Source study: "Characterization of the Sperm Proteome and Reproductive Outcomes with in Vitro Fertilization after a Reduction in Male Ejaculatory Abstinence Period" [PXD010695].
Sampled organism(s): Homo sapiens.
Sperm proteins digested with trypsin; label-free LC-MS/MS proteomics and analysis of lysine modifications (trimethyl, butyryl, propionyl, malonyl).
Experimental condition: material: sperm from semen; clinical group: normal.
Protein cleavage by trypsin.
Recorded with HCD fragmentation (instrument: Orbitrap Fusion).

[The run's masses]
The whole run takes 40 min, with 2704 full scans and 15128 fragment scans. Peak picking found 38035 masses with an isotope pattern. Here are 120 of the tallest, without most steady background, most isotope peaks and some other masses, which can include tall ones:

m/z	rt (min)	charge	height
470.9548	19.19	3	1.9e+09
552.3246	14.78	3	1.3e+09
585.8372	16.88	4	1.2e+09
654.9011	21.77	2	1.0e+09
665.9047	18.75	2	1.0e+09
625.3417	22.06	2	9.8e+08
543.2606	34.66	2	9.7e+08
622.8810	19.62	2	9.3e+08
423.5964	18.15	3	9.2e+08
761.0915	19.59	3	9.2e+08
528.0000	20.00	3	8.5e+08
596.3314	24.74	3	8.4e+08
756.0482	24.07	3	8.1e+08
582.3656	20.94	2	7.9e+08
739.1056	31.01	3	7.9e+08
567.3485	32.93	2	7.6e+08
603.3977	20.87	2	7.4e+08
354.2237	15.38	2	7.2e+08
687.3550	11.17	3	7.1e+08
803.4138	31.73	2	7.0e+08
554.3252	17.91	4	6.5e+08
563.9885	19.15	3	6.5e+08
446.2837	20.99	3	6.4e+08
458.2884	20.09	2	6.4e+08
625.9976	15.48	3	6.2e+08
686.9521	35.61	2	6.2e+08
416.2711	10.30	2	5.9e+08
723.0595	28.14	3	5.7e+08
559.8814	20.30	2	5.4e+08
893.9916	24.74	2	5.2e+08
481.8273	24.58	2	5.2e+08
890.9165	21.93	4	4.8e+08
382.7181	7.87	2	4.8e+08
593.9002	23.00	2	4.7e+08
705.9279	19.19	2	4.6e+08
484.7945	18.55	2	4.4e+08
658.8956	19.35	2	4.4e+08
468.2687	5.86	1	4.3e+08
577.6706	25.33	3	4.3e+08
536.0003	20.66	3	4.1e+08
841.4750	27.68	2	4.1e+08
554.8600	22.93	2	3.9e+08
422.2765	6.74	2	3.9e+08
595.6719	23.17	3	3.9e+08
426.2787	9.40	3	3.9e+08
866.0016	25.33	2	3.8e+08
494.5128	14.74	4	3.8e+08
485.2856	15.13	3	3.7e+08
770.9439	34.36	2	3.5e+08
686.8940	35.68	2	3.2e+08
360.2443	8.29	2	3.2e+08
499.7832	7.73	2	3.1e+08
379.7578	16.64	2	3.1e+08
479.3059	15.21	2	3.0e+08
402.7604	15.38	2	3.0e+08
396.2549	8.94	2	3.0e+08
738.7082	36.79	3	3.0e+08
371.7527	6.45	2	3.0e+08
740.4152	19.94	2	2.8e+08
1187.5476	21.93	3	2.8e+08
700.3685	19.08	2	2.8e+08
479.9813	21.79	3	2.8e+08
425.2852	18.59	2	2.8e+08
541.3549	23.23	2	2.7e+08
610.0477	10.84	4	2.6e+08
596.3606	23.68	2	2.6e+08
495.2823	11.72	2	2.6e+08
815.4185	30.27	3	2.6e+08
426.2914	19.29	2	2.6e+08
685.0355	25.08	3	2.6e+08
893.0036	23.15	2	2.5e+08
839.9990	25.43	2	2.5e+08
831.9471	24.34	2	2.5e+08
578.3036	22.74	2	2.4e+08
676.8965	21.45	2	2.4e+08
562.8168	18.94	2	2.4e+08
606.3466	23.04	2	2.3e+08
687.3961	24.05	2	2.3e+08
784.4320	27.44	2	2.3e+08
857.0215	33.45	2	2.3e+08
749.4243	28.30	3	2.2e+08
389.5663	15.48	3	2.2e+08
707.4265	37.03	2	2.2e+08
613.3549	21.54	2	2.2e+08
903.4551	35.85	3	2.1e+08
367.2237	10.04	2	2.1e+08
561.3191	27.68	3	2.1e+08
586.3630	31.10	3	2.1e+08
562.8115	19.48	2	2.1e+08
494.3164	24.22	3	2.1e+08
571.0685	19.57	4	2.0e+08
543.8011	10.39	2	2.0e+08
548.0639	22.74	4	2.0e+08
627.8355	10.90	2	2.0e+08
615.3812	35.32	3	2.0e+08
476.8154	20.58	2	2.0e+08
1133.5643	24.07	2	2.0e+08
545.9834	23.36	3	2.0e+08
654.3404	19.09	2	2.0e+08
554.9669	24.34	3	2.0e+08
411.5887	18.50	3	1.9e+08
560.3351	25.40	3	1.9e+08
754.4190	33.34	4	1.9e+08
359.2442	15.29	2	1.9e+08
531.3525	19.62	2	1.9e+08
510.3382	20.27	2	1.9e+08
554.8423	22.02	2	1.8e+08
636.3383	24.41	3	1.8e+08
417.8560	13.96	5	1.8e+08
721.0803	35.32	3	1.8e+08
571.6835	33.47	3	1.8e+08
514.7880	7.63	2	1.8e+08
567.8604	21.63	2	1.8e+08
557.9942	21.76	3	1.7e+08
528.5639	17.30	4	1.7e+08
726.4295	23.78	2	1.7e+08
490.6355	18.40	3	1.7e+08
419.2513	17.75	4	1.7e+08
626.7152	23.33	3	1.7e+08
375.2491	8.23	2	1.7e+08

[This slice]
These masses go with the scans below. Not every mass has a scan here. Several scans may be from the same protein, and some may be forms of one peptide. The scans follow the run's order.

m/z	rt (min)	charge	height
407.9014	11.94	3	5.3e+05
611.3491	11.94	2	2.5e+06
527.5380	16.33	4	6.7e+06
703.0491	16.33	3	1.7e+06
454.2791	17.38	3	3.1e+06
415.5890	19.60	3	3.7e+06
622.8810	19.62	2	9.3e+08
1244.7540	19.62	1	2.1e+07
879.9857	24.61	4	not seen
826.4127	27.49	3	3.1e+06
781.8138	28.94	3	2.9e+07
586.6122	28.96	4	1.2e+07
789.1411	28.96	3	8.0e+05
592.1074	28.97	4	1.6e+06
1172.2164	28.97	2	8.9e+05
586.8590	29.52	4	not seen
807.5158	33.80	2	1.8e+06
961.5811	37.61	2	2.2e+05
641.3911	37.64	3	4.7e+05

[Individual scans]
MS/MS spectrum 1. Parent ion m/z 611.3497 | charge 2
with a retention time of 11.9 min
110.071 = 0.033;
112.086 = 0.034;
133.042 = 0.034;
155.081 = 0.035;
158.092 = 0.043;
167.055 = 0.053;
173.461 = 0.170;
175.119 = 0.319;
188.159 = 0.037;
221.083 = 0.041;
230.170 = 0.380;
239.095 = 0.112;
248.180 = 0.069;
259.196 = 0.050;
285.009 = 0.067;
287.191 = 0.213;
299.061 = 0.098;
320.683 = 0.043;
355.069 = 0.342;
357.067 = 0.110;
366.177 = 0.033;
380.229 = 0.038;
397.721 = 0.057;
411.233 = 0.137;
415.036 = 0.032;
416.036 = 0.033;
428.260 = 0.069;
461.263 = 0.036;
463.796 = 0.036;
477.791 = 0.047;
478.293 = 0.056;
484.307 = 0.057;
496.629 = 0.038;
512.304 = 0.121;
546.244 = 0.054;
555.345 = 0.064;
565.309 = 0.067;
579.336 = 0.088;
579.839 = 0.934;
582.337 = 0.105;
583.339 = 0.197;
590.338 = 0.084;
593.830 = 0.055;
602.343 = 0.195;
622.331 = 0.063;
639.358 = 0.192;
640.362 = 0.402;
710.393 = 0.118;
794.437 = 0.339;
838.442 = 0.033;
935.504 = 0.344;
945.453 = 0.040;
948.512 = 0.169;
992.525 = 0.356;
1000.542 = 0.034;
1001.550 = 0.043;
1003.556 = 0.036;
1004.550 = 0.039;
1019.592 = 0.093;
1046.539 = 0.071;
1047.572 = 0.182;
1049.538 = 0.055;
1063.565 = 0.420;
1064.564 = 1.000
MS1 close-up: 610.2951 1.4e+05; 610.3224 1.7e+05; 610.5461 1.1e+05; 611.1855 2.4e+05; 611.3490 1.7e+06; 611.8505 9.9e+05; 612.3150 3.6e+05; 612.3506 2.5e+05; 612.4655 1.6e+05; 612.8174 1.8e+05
Peak identities: 640.362 b5; 230.170 tag ion; 935.504 y10; 794.437 b7; 175.119 y1; 287.191 b1; 583.339 b4; 602.343 parent-H2O²⁺; 639.358 y7; 1047.572 b10; 948.512 b9; 411.233 y4-NH3; 512.304 b3; 710.393 y8; 582.337 y6; 428.260 y4; 565.309 y6-NH3; 555.345 a4; 622.331 y7-NH3; 484.307 a3; 259.196 a1; 158.092 y1-NH3; 112.086 immonium R-NH3; 838.442 y9
Sequences that fit:
1) [TMT6plex]-GPQAGPGPGVR 0.99

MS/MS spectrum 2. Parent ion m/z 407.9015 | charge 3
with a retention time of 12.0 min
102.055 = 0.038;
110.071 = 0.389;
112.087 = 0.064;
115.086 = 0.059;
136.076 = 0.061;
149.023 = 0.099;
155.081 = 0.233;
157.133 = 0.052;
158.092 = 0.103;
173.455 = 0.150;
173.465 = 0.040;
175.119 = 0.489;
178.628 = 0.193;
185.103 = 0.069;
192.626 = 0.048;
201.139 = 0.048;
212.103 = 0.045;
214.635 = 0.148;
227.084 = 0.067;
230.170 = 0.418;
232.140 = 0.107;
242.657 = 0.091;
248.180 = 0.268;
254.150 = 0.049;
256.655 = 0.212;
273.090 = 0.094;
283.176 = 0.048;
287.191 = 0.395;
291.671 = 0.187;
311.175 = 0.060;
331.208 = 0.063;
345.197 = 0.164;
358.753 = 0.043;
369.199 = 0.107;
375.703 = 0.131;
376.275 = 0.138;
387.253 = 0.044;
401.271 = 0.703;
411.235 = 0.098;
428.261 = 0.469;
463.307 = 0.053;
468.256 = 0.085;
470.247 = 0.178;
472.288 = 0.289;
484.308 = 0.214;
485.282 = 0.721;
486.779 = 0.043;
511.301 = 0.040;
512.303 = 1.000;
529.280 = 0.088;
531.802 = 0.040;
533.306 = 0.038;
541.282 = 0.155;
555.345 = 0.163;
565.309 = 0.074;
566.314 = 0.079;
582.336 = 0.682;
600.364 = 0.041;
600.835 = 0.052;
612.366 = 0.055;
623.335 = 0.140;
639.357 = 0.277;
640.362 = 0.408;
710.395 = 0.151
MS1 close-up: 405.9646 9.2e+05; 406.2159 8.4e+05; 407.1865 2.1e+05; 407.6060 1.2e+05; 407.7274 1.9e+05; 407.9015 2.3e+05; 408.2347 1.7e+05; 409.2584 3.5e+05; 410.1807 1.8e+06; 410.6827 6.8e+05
The same neutral mass as scan 1, in a different charge state and at about the same time. The peaks in common include that scan's b1, b3, b5, y1, y4, y6, y7 and y8.
Peak identities: 512.303 b3; 485.282 y5; 582.336 y6; 175.119 y1; 428.261 y4; 230.170 tag ion; 640.362 b5; 287.191 b1; 639.357 y7; 155.081 GP internal; 484.308 a3; 291.671 y6²⁺; 710.395 y8; 214.635 y4²⁺; 623.335 b5-NH3; 158.092 y1-NH3; 411.235 y4-NH3; 468.256 y10²⁺; 566.314 b4-NH3; 565.309 y6-NH3; 112.087 immonium R-NH3; 331.208 y3; 612.366 a5; 254.150 PGV internal; 212.103 GPG internal
Sequences that fit:
1) [TMT6plex]-GPQAGPGPGVR 0.99

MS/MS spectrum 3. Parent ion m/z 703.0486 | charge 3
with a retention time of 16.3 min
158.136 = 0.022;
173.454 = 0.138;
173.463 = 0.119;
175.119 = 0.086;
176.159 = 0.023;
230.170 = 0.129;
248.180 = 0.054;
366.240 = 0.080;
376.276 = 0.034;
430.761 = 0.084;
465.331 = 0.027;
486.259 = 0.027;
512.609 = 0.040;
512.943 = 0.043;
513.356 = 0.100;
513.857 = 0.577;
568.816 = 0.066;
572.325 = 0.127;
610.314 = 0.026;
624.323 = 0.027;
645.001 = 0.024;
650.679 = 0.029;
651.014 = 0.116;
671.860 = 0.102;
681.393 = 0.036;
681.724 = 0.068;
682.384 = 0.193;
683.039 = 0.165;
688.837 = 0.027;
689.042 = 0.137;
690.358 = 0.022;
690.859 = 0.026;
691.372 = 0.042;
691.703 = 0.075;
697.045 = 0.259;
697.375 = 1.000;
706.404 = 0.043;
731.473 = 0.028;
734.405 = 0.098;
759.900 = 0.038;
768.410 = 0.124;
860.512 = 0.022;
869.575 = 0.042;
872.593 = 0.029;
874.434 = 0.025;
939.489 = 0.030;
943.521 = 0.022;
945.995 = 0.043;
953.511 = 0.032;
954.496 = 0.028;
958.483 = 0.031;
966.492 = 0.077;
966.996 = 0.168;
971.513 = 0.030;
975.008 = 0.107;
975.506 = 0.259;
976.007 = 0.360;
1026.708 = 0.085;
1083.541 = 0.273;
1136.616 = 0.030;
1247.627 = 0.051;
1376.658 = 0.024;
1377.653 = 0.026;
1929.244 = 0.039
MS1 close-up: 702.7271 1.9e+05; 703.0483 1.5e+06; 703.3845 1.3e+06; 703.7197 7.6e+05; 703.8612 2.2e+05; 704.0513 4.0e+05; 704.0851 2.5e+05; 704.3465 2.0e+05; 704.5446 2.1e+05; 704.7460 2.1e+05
Peak identities: 697.375 parent-NH3³⁺; 697.045 parent-H2O³⁺; 230.170 tag ion; 572.325 b3; 768.410 y10²⁺; 175.119 y1; 430.761 y5²⁺; 366.240 y4²⁺; 568.816 y7²⁺; 1247.627 b8; 512.943 y10³⁺ isotope; 512.609 y10³⁺; 759.900 y10-NH3²⁺; 953.511 b6-H2O; 1136.616 y7; 971.513 b6; 731.473 y4; 486.259 b6²⁺; 688.837 b9²⁺; 1377.653 b9 isotope; 690.859 y9²⁺ isotope; 874.434 y12-NH3²⁺; 1376.658 b9; 690.358 y9²⁺; 860.512 y5; 943.521 a6
Sequences that fit:
1) [TMT6plex]-LNDRNEFEEQAK[TMT6plex]R 0.99

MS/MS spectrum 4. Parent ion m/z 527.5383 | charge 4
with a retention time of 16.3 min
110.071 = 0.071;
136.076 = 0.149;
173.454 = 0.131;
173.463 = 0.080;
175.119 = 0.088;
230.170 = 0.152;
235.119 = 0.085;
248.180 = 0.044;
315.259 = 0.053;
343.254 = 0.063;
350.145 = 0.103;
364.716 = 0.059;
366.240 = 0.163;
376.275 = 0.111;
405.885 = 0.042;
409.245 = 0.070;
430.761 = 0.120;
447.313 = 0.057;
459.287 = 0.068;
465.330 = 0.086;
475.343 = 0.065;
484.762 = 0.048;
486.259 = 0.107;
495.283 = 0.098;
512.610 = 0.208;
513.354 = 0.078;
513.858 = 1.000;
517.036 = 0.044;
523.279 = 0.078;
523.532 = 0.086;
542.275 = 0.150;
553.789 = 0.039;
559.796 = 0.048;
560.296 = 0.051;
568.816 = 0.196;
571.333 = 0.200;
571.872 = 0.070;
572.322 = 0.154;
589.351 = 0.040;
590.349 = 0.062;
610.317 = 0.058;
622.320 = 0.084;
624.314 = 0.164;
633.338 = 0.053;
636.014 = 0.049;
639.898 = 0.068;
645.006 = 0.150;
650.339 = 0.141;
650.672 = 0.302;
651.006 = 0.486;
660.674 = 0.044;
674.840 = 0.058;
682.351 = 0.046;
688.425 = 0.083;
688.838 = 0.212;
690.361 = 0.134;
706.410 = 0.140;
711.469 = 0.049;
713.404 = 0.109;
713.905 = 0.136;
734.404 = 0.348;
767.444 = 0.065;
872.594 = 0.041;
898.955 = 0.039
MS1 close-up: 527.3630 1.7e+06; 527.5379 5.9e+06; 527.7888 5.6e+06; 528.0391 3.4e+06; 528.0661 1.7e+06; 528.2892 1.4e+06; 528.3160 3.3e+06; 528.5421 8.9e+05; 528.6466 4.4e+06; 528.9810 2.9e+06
The same neutral mass as scan 3, at another charge and at about the same time. The peaks in common include scan 3's b6²⁺, b9²⁺, y1, y4²⁺, y5²⁺, y7²⁺, y9²⁺ and y10³⁺.
Peak identities: 688.838 b9²⁺; 512.610 y10³⁺; 568.816 y7²⁺; 624.314 b8²⁺; 366.240 y4²⁺; 572.322 b3; 230.170 tag ion; 645.006 b12³⁺; 690.361 y9²⁺; 430.761 y5²⁺; 486.259 b6²⁺; 495.283 y6²⁺; 175.119 y1; 523.532 parent-NH3⁴⁺ isotope; 523.279 parent-NH3⁴⁺; 343.254 b1; 364.716 b4²⁺; 315.259 a1; 633.338 y8²⁺; 560.296 b7²⁺ isotope; 559.796 b7²⁺
Sequences that fit:
1) [TMT6plex]-LNDRNEFEEQAK[TMT6plex]R 0.99

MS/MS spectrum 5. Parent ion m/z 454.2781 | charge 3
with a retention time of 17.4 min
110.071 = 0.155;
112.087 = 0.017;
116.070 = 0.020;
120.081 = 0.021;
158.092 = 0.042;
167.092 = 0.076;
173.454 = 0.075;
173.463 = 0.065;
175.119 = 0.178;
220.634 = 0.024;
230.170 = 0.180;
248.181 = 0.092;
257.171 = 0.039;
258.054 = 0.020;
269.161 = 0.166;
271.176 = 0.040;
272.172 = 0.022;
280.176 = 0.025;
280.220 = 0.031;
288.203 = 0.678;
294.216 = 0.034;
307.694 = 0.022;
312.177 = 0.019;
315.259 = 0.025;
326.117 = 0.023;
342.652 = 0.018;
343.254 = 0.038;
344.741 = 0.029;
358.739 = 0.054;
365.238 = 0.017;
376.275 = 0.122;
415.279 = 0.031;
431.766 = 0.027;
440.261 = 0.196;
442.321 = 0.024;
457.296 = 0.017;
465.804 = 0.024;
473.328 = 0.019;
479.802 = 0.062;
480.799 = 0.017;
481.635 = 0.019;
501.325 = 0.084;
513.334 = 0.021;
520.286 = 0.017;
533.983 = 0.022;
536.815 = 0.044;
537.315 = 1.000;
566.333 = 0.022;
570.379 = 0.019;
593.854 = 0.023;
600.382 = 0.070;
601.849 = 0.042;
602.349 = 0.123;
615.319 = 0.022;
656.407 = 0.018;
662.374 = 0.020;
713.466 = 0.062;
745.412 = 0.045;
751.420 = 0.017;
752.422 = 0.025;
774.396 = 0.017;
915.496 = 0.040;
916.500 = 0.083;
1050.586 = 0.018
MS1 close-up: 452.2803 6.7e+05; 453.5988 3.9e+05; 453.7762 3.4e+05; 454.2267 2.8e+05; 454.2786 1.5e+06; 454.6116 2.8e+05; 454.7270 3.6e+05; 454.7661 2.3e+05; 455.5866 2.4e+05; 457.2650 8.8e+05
Peak identities: 537.315 b5²⁺; 288.203 y2; 230.170 tag ion; 175.119 y1; 479.802 b4²⁺; 358.739 b2²⁺; 158.092 y1-NH3; 271.176 y2-NH3; 294.216 b1²⁺; 415.279 b3²⁺; 593.854 b6²⁺; 774.396 y6; 112.087 immonium R-NH3
Sequences that fit:
1) [TMT6plex]-K[TMT6plex]EIEDLR 0.85
2) [TMT6plex]-K[TMT6plex]EIEDIR 0.15
The sequence fits with Ile and with Leu.

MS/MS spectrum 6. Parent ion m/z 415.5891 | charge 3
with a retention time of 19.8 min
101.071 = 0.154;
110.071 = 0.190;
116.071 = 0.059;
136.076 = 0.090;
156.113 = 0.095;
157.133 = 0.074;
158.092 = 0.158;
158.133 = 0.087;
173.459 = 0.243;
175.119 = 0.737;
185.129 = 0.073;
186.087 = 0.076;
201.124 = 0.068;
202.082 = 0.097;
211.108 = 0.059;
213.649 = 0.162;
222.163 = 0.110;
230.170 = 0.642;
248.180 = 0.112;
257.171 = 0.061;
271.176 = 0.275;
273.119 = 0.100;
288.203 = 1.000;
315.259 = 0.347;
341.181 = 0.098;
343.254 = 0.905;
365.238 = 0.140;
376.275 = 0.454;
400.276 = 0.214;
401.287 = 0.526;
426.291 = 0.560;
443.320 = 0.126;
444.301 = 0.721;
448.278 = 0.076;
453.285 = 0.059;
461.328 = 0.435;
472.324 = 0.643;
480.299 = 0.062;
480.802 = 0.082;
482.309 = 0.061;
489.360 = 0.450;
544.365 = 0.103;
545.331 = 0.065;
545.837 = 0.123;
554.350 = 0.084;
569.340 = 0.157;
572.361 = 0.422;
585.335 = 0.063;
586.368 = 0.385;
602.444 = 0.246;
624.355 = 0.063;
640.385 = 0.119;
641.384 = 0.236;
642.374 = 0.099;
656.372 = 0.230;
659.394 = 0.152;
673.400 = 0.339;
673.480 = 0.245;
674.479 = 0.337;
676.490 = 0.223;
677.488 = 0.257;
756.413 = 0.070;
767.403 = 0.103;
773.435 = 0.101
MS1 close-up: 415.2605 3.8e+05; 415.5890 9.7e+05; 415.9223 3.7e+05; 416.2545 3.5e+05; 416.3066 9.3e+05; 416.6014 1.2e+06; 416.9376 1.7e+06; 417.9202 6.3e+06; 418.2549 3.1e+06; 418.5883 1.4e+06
Peak identities: 288.203 y2; 343.254 b1; 175.119 y1; 444.301 b2; 472.324 y4; 230.170 tag ion; 426.291 b2-H2O; 401.287 y3; 572.361 b3; 586.368 y5; 315.259 a1; 673.400 y6; 271.176 y2-NH3; 641.384 b4-H2O; 656.372 y6-NH3; 158.092 y1-NH3; 569.340 y5-NH3; 101.071 immonium Q; 659.394 b4; 544.365 a3; 773.435 b5; 273.119 SNA internal; 202.082 SN internal; 554.350 b3-H2O; 186.087 NA internal; 157.133 AI-CO internal; 185.129 AI internal; 756.413 b5-NH3
Sequences that fit:
1) [TMT6plex]-ITQSNAILR 0.99

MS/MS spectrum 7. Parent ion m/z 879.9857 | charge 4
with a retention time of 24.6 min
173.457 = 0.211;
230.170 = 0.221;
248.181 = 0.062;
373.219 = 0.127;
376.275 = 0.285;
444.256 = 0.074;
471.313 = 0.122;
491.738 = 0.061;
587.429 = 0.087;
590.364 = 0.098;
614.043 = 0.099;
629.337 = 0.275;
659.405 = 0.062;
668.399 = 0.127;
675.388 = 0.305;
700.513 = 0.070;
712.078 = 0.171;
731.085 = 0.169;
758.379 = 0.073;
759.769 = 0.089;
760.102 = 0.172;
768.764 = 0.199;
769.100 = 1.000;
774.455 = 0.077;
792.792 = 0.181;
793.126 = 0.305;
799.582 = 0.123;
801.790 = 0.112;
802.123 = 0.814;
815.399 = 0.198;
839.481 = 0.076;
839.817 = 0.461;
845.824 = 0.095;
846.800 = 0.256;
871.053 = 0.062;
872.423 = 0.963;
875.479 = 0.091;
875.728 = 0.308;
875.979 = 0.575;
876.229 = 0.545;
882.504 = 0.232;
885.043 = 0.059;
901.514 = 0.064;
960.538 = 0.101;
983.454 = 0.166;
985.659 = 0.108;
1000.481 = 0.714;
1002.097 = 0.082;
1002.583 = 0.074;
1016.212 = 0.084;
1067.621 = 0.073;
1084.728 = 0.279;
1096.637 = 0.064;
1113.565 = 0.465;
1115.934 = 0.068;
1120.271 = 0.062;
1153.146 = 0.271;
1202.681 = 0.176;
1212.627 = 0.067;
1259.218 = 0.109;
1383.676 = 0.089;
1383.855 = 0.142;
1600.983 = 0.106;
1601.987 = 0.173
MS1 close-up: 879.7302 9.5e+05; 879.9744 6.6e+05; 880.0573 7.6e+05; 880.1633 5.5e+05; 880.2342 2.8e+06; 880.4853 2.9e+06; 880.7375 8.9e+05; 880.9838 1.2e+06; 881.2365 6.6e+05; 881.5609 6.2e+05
Peak identities: 769.100 b15³⁺; 872.423 y9; 802.123 b16³⁺; 1000.481 y10; 875.979 parent-NH3⁴⁺ isotope; 876.229 parent-NH3⁴⁺ 2nd isotope; 1113.565 y11; 839.817 b17³⁺; 875.728 parent-NH3⁴⁺; 629.337 y6; 1153.146 b15²⁺; 882.504 b18³⁺; 230.170 tag ion; 815.399 y8; 1202.681 b16²⁺; 712.078 b13³⁺; 731.085 b14³⁺; 983.454 y10-NH3; 668.399 b12³⁺; 373.219 y3; 471.313 b3; 1259.218 b17²⁺; 614.043 b11³⁺; 590.364 b10³⁺; 875.479 parent-H2O⁴⁺; 1016.212 y24³⁺; 1002.097 b12²⁺; 444.256 y4; 758.379 y7; 1067.621 b13²⁺; 1212.627 y12; 901.514 b19³⁺; 491.738 y10-H2O²⁺; 885.043 b10²⁺
Sequences that fit:
1) [TMT6plex]-AGIPK[TMT6plex]EEVK[TMT6plex]EAYMGNVLQGGEGQAPTR 0.99

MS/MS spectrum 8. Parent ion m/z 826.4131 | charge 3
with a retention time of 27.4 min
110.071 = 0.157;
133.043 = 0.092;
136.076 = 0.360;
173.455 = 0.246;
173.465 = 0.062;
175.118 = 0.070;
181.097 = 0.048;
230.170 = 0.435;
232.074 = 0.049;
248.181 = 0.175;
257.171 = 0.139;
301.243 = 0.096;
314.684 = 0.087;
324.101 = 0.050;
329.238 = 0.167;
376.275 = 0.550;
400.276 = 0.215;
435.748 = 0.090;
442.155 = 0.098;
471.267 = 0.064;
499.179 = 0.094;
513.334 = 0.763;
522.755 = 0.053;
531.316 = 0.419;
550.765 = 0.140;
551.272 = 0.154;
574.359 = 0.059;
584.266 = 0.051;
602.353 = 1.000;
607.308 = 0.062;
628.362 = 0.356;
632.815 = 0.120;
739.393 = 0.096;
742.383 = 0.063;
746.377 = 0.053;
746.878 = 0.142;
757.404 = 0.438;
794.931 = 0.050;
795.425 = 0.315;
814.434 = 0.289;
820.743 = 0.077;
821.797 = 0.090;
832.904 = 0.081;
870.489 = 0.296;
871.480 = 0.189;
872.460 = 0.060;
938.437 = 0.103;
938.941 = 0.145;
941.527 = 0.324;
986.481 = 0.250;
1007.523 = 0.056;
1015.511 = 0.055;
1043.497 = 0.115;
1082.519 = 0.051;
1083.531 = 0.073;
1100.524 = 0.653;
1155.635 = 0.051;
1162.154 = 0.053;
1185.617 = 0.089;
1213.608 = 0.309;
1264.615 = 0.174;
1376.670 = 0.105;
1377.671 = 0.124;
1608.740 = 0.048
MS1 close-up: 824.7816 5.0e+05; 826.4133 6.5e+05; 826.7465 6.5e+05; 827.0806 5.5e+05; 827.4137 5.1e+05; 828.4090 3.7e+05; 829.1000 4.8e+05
Peak identities: 602.353 b4; 513.334 y2; 1100.524 b10; 376.275 y1; 757.404 y4; 230.170 tag ion; 531.316 b3; 136.076 immonium Y; 628.362 y3; 941.527 y6; 1213.608 b11; 870.489 y5; 814.434 b6; 986.481 b8; 400.276 b2; 1264.615 y8; 329.238 b1; 110.071 immonium H; 938.941 y15²⁺ isotope; 257.171 y2²⁺; 1377.671 b12 isotope; 632.815 y8²⁺; 1043.497 b9; 1376.670 b12; 938.437 y15²⁺; 442.155 PDGN[Deamidated]G internal; 301.243 a1; 739.393 y4-H2O; 499.179 PDGN[Deamidated]GG internal; 133.043 immonium C(cam); 435.748 y5²⁺; 1185.617 a11; 314.684 y3²⁺; 820.743 parent-NH3³⁺; 471.267 y6²⁺; 574.359 a4; 1015.511 a9; 746.377 y11²⁺; 1082.519 b10-H2O; 324.101 YC[Carbamidomethyl] internal; 232.074 C[Carbamidomethyl]A internal
Sequences that fit:
1) [TMT6plex]-VAMAPDGN[Deamidated]GGLYC[Carbamidomethyl]ALEDHK[TMT6plex] 0.98

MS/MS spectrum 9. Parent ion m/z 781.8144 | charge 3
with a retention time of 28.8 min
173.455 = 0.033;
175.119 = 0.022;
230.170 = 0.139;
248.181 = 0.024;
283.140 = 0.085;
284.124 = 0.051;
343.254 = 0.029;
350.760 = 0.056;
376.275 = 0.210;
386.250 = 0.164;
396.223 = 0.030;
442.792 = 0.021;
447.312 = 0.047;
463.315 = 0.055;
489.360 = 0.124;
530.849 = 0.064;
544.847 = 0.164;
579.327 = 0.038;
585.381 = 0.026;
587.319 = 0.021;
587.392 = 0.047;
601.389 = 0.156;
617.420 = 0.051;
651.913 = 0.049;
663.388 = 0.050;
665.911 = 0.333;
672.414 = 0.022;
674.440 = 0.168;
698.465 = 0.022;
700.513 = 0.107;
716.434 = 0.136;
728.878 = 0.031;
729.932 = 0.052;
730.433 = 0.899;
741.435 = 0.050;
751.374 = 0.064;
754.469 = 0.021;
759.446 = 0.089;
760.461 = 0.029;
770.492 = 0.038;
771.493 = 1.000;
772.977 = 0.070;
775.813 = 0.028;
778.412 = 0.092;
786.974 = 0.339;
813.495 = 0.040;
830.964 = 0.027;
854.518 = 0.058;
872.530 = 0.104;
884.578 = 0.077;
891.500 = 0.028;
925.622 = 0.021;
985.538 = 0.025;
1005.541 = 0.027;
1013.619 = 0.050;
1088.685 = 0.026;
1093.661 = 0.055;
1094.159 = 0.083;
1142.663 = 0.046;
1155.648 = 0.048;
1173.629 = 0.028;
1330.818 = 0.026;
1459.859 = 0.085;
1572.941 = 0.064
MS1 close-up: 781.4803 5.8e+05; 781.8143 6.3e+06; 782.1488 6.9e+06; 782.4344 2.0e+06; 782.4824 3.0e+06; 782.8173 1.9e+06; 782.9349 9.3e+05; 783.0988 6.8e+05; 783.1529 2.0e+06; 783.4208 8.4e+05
Peak identities: 771.493 y5; 730.433 b8²⁺; 786.974 b9²⁺; 665.911 b7²⁺; 376.275 y1; 674.440 y4; 386.250 y5²⁺; 544.847 b5²⁺; 601.389 b6²⁺; 230.170 tag ion; 489.360 y2; 700.513 b2; 1459.859 b8; 283.140 PGQ internal; 884.578 y6; 1572.941 b9; 350.760 b2²⁺; 463.315 b4²⁺; 617.420 y3; 1013.619 y7; 1142.663 y8; 396.223 LPGQ internal; 343.254 b1; 775.813 parent-H2O³⁺; 1088.685 b5; 1330.818 b7; 442.792 y6²⁺; 925.622 b4; 754.469 y5-NH3
Sequences that fit:
1) [TMT6plex]-LK[TMT6plex]PQYLEELPGQLK[TMT6plex] 0.99

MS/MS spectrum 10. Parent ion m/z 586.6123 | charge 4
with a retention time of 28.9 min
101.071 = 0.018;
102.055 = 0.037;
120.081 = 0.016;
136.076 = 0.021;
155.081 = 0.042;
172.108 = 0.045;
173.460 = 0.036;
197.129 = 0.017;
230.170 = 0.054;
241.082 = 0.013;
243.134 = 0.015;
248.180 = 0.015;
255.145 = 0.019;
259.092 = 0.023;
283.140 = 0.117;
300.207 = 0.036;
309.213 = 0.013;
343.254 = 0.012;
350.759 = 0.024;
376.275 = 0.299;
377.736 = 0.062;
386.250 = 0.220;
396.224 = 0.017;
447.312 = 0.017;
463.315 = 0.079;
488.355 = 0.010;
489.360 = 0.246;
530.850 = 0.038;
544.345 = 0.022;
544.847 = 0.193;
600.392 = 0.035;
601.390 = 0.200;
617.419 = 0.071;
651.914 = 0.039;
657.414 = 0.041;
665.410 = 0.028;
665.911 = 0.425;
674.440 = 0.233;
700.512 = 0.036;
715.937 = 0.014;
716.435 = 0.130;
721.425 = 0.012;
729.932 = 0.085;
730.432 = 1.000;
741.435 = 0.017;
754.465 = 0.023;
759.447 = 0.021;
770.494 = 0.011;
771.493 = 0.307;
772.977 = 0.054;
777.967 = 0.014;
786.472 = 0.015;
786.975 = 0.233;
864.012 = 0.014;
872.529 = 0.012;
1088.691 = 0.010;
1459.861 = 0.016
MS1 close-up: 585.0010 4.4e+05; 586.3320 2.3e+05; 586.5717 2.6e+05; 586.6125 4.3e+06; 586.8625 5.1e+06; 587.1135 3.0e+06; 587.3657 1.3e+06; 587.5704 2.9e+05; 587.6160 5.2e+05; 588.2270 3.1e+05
The same neutral mass as scan 9, at another charge and at about the same time. The peaks in common include that scan's b8²⁺, b9²⁺, y1, y2, y3, y4, y5 and y5²⁺.
Peak identities: 730.432 b8²⁺; 665.911 b7²⁺; 771.493 y5; 376.275 y1; 489.360 y2; 786.975 b9²⁺; 674.440 y4; 386.250 y5²⁺; 601.390 b6²⁺; 544.847 b5²⁺; 283.140 PGQ internal; 463.315 b4²⁺; 617.419 y3; 377.736 y5-NH3²⁺; 230.170 tag ion; 155.081 PG internal; 657.414 y4-NH3; 102.055 immonium E; 700.512 b2; 600.392 y3-NH3; 350.759 b2²⁺; 754.465 y5-NH3; 259.092 EE internal; 136.076 immonium Y; 101.071 immonium Q; 396.224 LPGQ internal; 1459.861 b8; 243.134 LE internal; 777.967 b9-H2O²⁺; 864.012 b11²⁺; 241.082 EE-H2O internal; 309.213 y3²⁺; 343.254 b1; 721.425 b8-H2O²⁺; 1088.691 b5
Sequences that fit:
1) [TMT6plex]-LK[TMT6plex]PQYLEELPGQLK[TMT6plex] 0.99

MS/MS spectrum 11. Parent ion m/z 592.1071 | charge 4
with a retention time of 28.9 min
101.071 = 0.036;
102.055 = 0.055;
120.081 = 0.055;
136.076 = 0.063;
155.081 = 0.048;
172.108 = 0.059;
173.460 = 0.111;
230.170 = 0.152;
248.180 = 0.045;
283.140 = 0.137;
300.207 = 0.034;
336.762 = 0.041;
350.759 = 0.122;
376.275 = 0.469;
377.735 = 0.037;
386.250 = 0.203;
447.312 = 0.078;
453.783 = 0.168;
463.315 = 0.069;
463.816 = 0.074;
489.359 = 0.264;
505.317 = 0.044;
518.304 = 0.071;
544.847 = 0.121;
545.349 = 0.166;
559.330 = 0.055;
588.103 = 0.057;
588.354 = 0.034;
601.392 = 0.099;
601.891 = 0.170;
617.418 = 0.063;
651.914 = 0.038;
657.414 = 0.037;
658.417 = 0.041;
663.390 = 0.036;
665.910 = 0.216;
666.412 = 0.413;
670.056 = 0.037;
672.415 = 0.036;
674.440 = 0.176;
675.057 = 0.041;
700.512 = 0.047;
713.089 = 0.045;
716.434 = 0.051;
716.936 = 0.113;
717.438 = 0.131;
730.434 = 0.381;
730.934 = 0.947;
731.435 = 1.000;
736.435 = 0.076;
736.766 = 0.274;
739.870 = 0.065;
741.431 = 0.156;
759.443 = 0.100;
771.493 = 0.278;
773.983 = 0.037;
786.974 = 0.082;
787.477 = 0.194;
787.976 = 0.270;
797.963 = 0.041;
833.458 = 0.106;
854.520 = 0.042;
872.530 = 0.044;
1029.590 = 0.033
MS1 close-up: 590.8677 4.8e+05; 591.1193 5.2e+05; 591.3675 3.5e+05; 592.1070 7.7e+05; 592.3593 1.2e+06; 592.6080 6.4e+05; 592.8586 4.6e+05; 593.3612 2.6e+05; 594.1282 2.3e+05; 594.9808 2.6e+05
Peak identities: no assignments
Sequences that fit: unidentified

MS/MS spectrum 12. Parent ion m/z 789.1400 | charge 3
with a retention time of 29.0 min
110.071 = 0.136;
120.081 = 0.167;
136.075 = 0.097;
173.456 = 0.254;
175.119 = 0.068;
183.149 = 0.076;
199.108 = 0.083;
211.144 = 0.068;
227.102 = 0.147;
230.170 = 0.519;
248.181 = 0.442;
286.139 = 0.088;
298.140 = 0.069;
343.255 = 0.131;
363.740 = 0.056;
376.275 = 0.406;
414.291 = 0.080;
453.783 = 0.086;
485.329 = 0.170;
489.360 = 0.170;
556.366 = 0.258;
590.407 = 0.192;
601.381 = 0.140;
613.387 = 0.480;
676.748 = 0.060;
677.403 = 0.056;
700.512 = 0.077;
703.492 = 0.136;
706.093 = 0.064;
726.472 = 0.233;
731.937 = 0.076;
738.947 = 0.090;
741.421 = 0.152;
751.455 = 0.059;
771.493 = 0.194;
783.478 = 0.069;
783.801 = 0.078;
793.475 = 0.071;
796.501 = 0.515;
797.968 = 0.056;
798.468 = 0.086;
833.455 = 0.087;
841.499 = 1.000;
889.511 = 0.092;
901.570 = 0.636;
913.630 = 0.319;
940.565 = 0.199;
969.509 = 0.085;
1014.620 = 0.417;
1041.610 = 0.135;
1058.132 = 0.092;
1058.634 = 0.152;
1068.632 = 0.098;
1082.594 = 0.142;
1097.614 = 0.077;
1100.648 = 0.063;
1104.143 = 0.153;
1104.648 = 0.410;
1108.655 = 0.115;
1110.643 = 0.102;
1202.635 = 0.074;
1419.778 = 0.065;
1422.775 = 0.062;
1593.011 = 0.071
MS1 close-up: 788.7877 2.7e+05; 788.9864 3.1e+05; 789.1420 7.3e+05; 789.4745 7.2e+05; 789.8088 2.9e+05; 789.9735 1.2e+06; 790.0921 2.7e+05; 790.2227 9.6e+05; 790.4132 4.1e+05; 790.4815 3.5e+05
Peak identities: 230.170 tag ion; 376.275 y1; 771.493 y5; 489.360 y2; 741.421 b8²⁺; 343.255 b1; 136.075 immonium Y; 833.455 y12²⁺; 798.468 b9²⁺ isotope; 700.512 b2; 1422.775 y10-H2O; 797.968 b9²⁺
Sequences that fit:
1) [TMT6plex]-LK[TMT6plex]PQYLEELPGQLK[TMT6plex] with a sodium ion in place of a proton (+21.982 Da); the site is not settled 0.40

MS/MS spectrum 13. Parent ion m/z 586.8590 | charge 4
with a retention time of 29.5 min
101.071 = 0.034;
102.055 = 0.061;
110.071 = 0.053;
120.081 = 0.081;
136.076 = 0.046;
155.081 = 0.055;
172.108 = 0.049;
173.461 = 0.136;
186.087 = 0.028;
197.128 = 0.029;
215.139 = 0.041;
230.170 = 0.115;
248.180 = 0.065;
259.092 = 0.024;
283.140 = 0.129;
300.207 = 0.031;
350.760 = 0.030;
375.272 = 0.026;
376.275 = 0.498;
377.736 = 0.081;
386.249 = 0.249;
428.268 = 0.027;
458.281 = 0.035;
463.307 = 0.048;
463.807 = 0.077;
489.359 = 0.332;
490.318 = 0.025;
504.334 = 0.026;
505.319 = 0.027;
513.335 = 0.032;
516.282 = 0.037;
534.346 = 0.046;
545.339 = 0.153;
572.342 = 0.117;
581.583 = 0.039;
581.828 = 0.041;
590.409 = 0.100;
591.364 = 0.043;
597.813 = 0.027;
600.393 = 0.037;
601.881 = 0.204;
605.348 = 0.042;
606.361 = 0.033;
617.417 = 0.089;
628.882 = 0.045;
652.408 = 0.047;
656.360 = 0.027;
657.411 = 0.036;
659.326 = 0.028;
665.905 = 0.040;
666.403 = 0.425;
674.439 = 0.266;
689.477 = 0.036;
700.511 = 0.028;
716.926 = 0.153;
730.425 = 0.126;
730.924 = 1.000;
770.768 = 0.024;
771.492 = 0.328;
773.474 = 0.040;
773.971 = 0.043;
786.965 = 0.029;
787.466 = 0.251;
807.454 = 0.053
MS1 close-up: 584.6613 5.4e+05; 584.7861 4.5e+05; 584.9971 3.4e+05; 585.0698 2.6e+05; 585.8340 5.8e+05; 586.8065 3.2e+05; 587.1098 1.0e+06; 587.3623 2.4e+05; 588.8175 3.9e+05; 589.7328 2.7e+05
Relative to scan 9, the neutral mass is about 0.99 Da heavier. Recurring here: scan 9's b2, b2²⁺, y1, y2, y3, y4, y5 and y5²⁺. Moved by the same mass, divided by the ion's charge: that scan's b4²⁺ to 463.807, b5²⁺ to 545.339, b6²⁺ to 601.881, b7²⁺ to 666.403, b8²⁺ to 730.924.
Peak identities: 730.924 b8²⁺; 376.275 y1; 666.403 b7²⁺; 489.359 y2; 771.492 y5; 674.439 y4; 787.466 b9²⁺; 386.249 y5²⁺; 601.881 b6²⁺; 545.339 b5²⁺; 283.140 PGQ internal; 230.170 tag ion; 617.417 y3; 377.736 y5-NH3²⁺; 463.807 b4²⁺; 102.055 immonium E; 155.081 PG internal; 136.076 immonium Y; 600.393 y3-NH3; 657.411 y4-NH3; 101.071 immonium Q; 350.760 b2²⁺; 186.087 GQ internal; 700.511 b2; 259.092 EE internal
Sequences that fit:
1) [TMT6plex]-LK[TMT6plex]PQ[Deamidated]YLEELPGQLK[TMT6plex] 0.95

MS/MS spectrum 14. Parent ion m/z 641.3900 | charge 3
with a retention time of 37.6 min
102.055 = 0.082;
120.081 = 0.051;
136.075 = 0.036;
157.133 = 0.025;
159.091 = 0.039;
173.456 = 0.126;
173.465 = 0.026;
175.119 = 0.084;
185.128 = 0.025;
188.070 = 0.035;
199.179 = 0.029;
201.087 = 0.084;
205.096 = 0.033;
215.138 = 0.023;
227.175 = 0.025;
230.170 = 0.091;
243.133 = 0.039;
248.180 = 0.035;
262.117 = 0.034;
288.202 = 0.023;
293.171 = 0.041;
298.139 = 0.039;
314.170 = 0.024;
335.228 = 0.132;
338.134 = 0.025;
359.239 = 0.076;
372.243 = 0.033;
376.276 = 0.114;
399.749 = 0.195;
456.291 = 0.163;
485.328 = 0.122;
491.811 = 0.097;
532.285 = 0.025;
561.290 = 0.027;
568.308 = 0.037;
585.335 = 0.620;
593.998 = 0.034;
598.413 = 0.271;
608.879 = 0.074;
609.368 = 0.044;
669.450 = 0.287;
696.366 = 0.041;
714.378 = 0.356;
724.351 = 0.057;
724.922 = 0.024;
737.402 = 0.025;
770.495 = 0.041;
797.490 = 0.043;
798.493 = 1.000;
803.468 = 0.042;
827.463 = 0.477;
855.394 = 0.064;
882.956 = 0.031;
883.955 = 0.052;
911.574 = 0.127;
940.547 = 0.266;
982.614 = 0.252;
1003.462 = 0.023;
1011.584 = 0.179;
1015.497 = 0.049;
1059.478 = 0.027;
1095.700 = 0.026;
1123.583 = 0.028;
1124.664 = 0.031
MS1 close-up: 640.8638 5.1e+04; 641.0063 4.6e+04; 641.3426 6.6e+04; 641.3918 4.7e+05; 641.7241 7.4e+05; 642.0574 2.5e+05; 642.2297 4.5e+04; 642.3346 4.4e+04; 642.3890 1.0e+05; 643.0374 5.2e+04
Peak identities: 798.493 b6; 585.335 y5; 827.463 y7; 714.378 y6; 669.450 b5; 598.413 b4; 940.547 y8; 982.614 b8; 1011.584 y9; 911.574 b7; 485.328 b3; 230.170 tag ion; 201.087 AE internal; 175.119 y1; 102.055 immonium E; 359.239 y3; 770.495 a6; 293.171 y5²⁺; 696.366 y6-H2O; 243.133 EL internal; 298.139 PEA internal; 568.308 y5-NH3; 372.243 b2; 1124.664 y10; 199.179 LL-CO internal; 1095.700 b9; 185.128 AL internal; 157.133 AL-CO internal; 227.175 LL internal; 314.170 LAE internal; 215.138 EL-CO internal; 288.202 y2
Sequences that fit:
1) [TMT6plex]-AALLAELALLEPEALR 0.99

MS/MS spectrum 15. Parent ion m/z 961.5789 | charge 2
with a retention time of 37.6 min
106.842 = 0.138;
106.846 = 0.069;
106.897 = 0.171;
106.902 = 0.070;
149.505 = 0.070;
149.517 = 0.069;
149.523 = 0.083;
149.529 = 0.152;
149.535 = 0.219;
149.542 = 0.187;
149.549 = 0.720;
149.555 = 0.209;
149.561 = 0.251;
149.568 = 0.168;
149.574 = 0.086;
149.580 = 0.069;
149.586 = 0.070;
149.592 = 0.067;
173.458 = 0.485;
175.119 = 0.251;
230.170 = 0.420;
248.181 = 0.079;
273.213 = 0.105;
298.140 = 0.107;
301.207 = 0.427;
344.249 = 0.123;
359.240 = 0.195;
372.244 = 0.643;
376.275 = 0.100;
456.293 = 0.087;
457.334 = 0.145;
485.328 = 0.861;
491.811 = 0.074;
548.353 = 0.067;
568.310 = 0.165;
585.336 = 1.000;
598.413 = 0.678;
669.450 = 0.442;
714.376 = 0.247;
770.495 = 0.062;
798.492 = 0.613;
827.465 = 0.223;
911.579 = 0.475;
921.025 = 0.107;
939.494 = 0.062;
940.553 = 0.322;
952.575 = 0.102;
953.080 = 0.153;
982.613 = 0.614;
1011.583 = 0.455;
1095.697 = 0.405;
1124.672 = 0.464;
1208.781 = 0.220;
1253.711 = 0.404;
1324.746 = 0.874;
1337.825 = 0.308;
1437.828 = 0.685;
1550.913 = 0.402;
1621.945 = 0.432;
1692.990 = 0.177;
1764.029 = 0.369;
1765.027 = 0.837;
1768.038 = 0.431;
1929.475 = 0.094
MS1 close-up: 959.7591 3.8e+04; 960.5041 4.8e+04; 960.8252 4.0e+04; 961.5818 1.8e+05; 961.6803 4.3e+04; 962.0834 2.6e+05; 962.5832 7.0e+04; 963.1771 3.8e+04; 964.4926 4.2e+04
Same neutral mass as scan 14, at another charge and at about the same time. Shared peaks include that scan's y1, y3, y5, y6, y7, y8, y9 and y10.
Peak identities: 585.336 y5; 1324.746 y12; 485.328 b3; 1437.828 y13; 598.413 b4; 372.244 b2; 982.613 b8; 798.492 b6; 911.579 b7; 1124.672 y10; 1011.583 y9; 669.450 b5; 1621.945 y15; 301.207 b1; 230.170 tag ion; 1095.697 b9; 1253.711 y11; 1550.913 y14; 940.553 y8; 1337.825 b11; 175.119 y1; 714.376 y6; 827.465 y7; 1208.781 b10; 359.240 y3; 568.310 y5-NH3; 953.080 parent-H2O²⁺ isotope; 457.334 a3; 344.249 a2; 298.140 PEA internal; 273.213 a1; 952.575 parent-H2O²⁺; 770.495 a6
Sequences that fit:
1) [TMT6plex]-AALLAELALLEPEALR 0.99

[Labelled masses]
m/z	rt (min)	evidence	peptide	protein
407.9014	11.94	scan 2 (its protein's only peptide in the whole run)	[TMT6plex]-GPQAGPGPGVR	WFS1 (rests on one peptide)
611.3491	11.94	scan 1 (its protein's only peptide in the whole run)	[TMT6plex]-GPQAGPGPGVR	WFS1 (rests on one peptide)
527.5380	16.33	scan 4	[TMT6plex]-LNDRNEFEEQAK[TMT6plex]R	CCDC63
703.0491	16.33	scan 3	[TMT6plex]-LNDRNEFEEQAK[TMT6plex]R	CCDC63
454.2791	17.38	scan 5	[TMT6plex]-K[TMT6plex]EIEDLR	CCDC63 (or a close relative)
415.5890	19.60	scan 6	[TMT6plex]-ITQSNAILR	GSTM3 (or a close relative)
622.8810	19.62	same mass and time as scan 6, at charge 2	[TMT6plex]-ITQSNAILR	GSTM3 (or a close relative)
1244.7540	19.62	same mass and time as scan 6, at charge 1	[TMT6plex]-ITQSNAILR	GSTM3 (or a close relative)
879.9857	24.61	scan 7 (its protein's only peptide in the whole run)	[TMT6plex]-AGIPK[TMT6plex]EEVK[TMT6plex]EAYMGNVLQGGEGQAPTR	ACAT1 (rests on one peptide)
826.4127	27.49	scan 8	[TMT6plex]-VAMAPDGN[Deamidated]GGLYC[Carbamidomethyl]ALEDHK[TMT6plex]	UAP1L1
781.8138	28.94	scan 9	[TMT6plex]-LK[TMT6plex]PQYLEELPGQLK[TMT6plex]	GSTM3
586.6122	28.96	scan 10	[TMT6plex]-LK[TMT6plex]PQYLEELPGQLK[TMT6plex]	GSTM3
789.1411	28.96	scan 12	[TMT6plex]-LK[TMT6plex]PQYLEELPGQLK[TMT6plex] plus a sodium ion in place of a proton (+21.982 Da), site not determined (only a guess)	GSTM3, if the peptide is right
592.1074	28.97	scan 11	unknown	-
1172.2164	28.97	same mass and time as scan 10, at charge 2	[TMT6plex]-LK[TMT6plex]PQYLEELPGQLK[TMT6plex]	GSTM3
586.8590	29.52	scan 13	[TMT6plex]-LK[TMT6plex]PQ[Deamidated]YLEELPGQLK[TMT6plex]	GSTM3
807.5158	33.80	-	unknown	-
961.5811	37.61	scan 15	[TMT6plex]-AALLAELALLEPEALR	UAP1L1
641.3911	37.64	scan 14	[TMT6plex]-AALLAELALLEPEALR	UAP1L1

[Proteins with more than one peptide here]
- Scans 3, 4 and 5: 2 peptides of Coiled-coil domain-containing protein 63 (CCDC63, Q8NA47). These scans cover residues 180-186 and 270-282 of its 563 residues. 1 of the peptides could also come from a close relative.
- Scans 6, 9, 10 and 13: 2 peptides of Glutathione S-transferase Mu 3 (GSTM3, P21266). These scans cover residues 74-82 and 127-140 of its 225 residues. 1 of the peptides could also come from a close relative. Scan 12 may belong here too.
- Scans 8, 14 and 15: 2 peptides of UDP-N-acetylhexosamine pyrophosphorylase-like protein 1 (UAP1L1, Q3KQV9). These scans cover residues 32-47 and 219-237 of its 507 residues.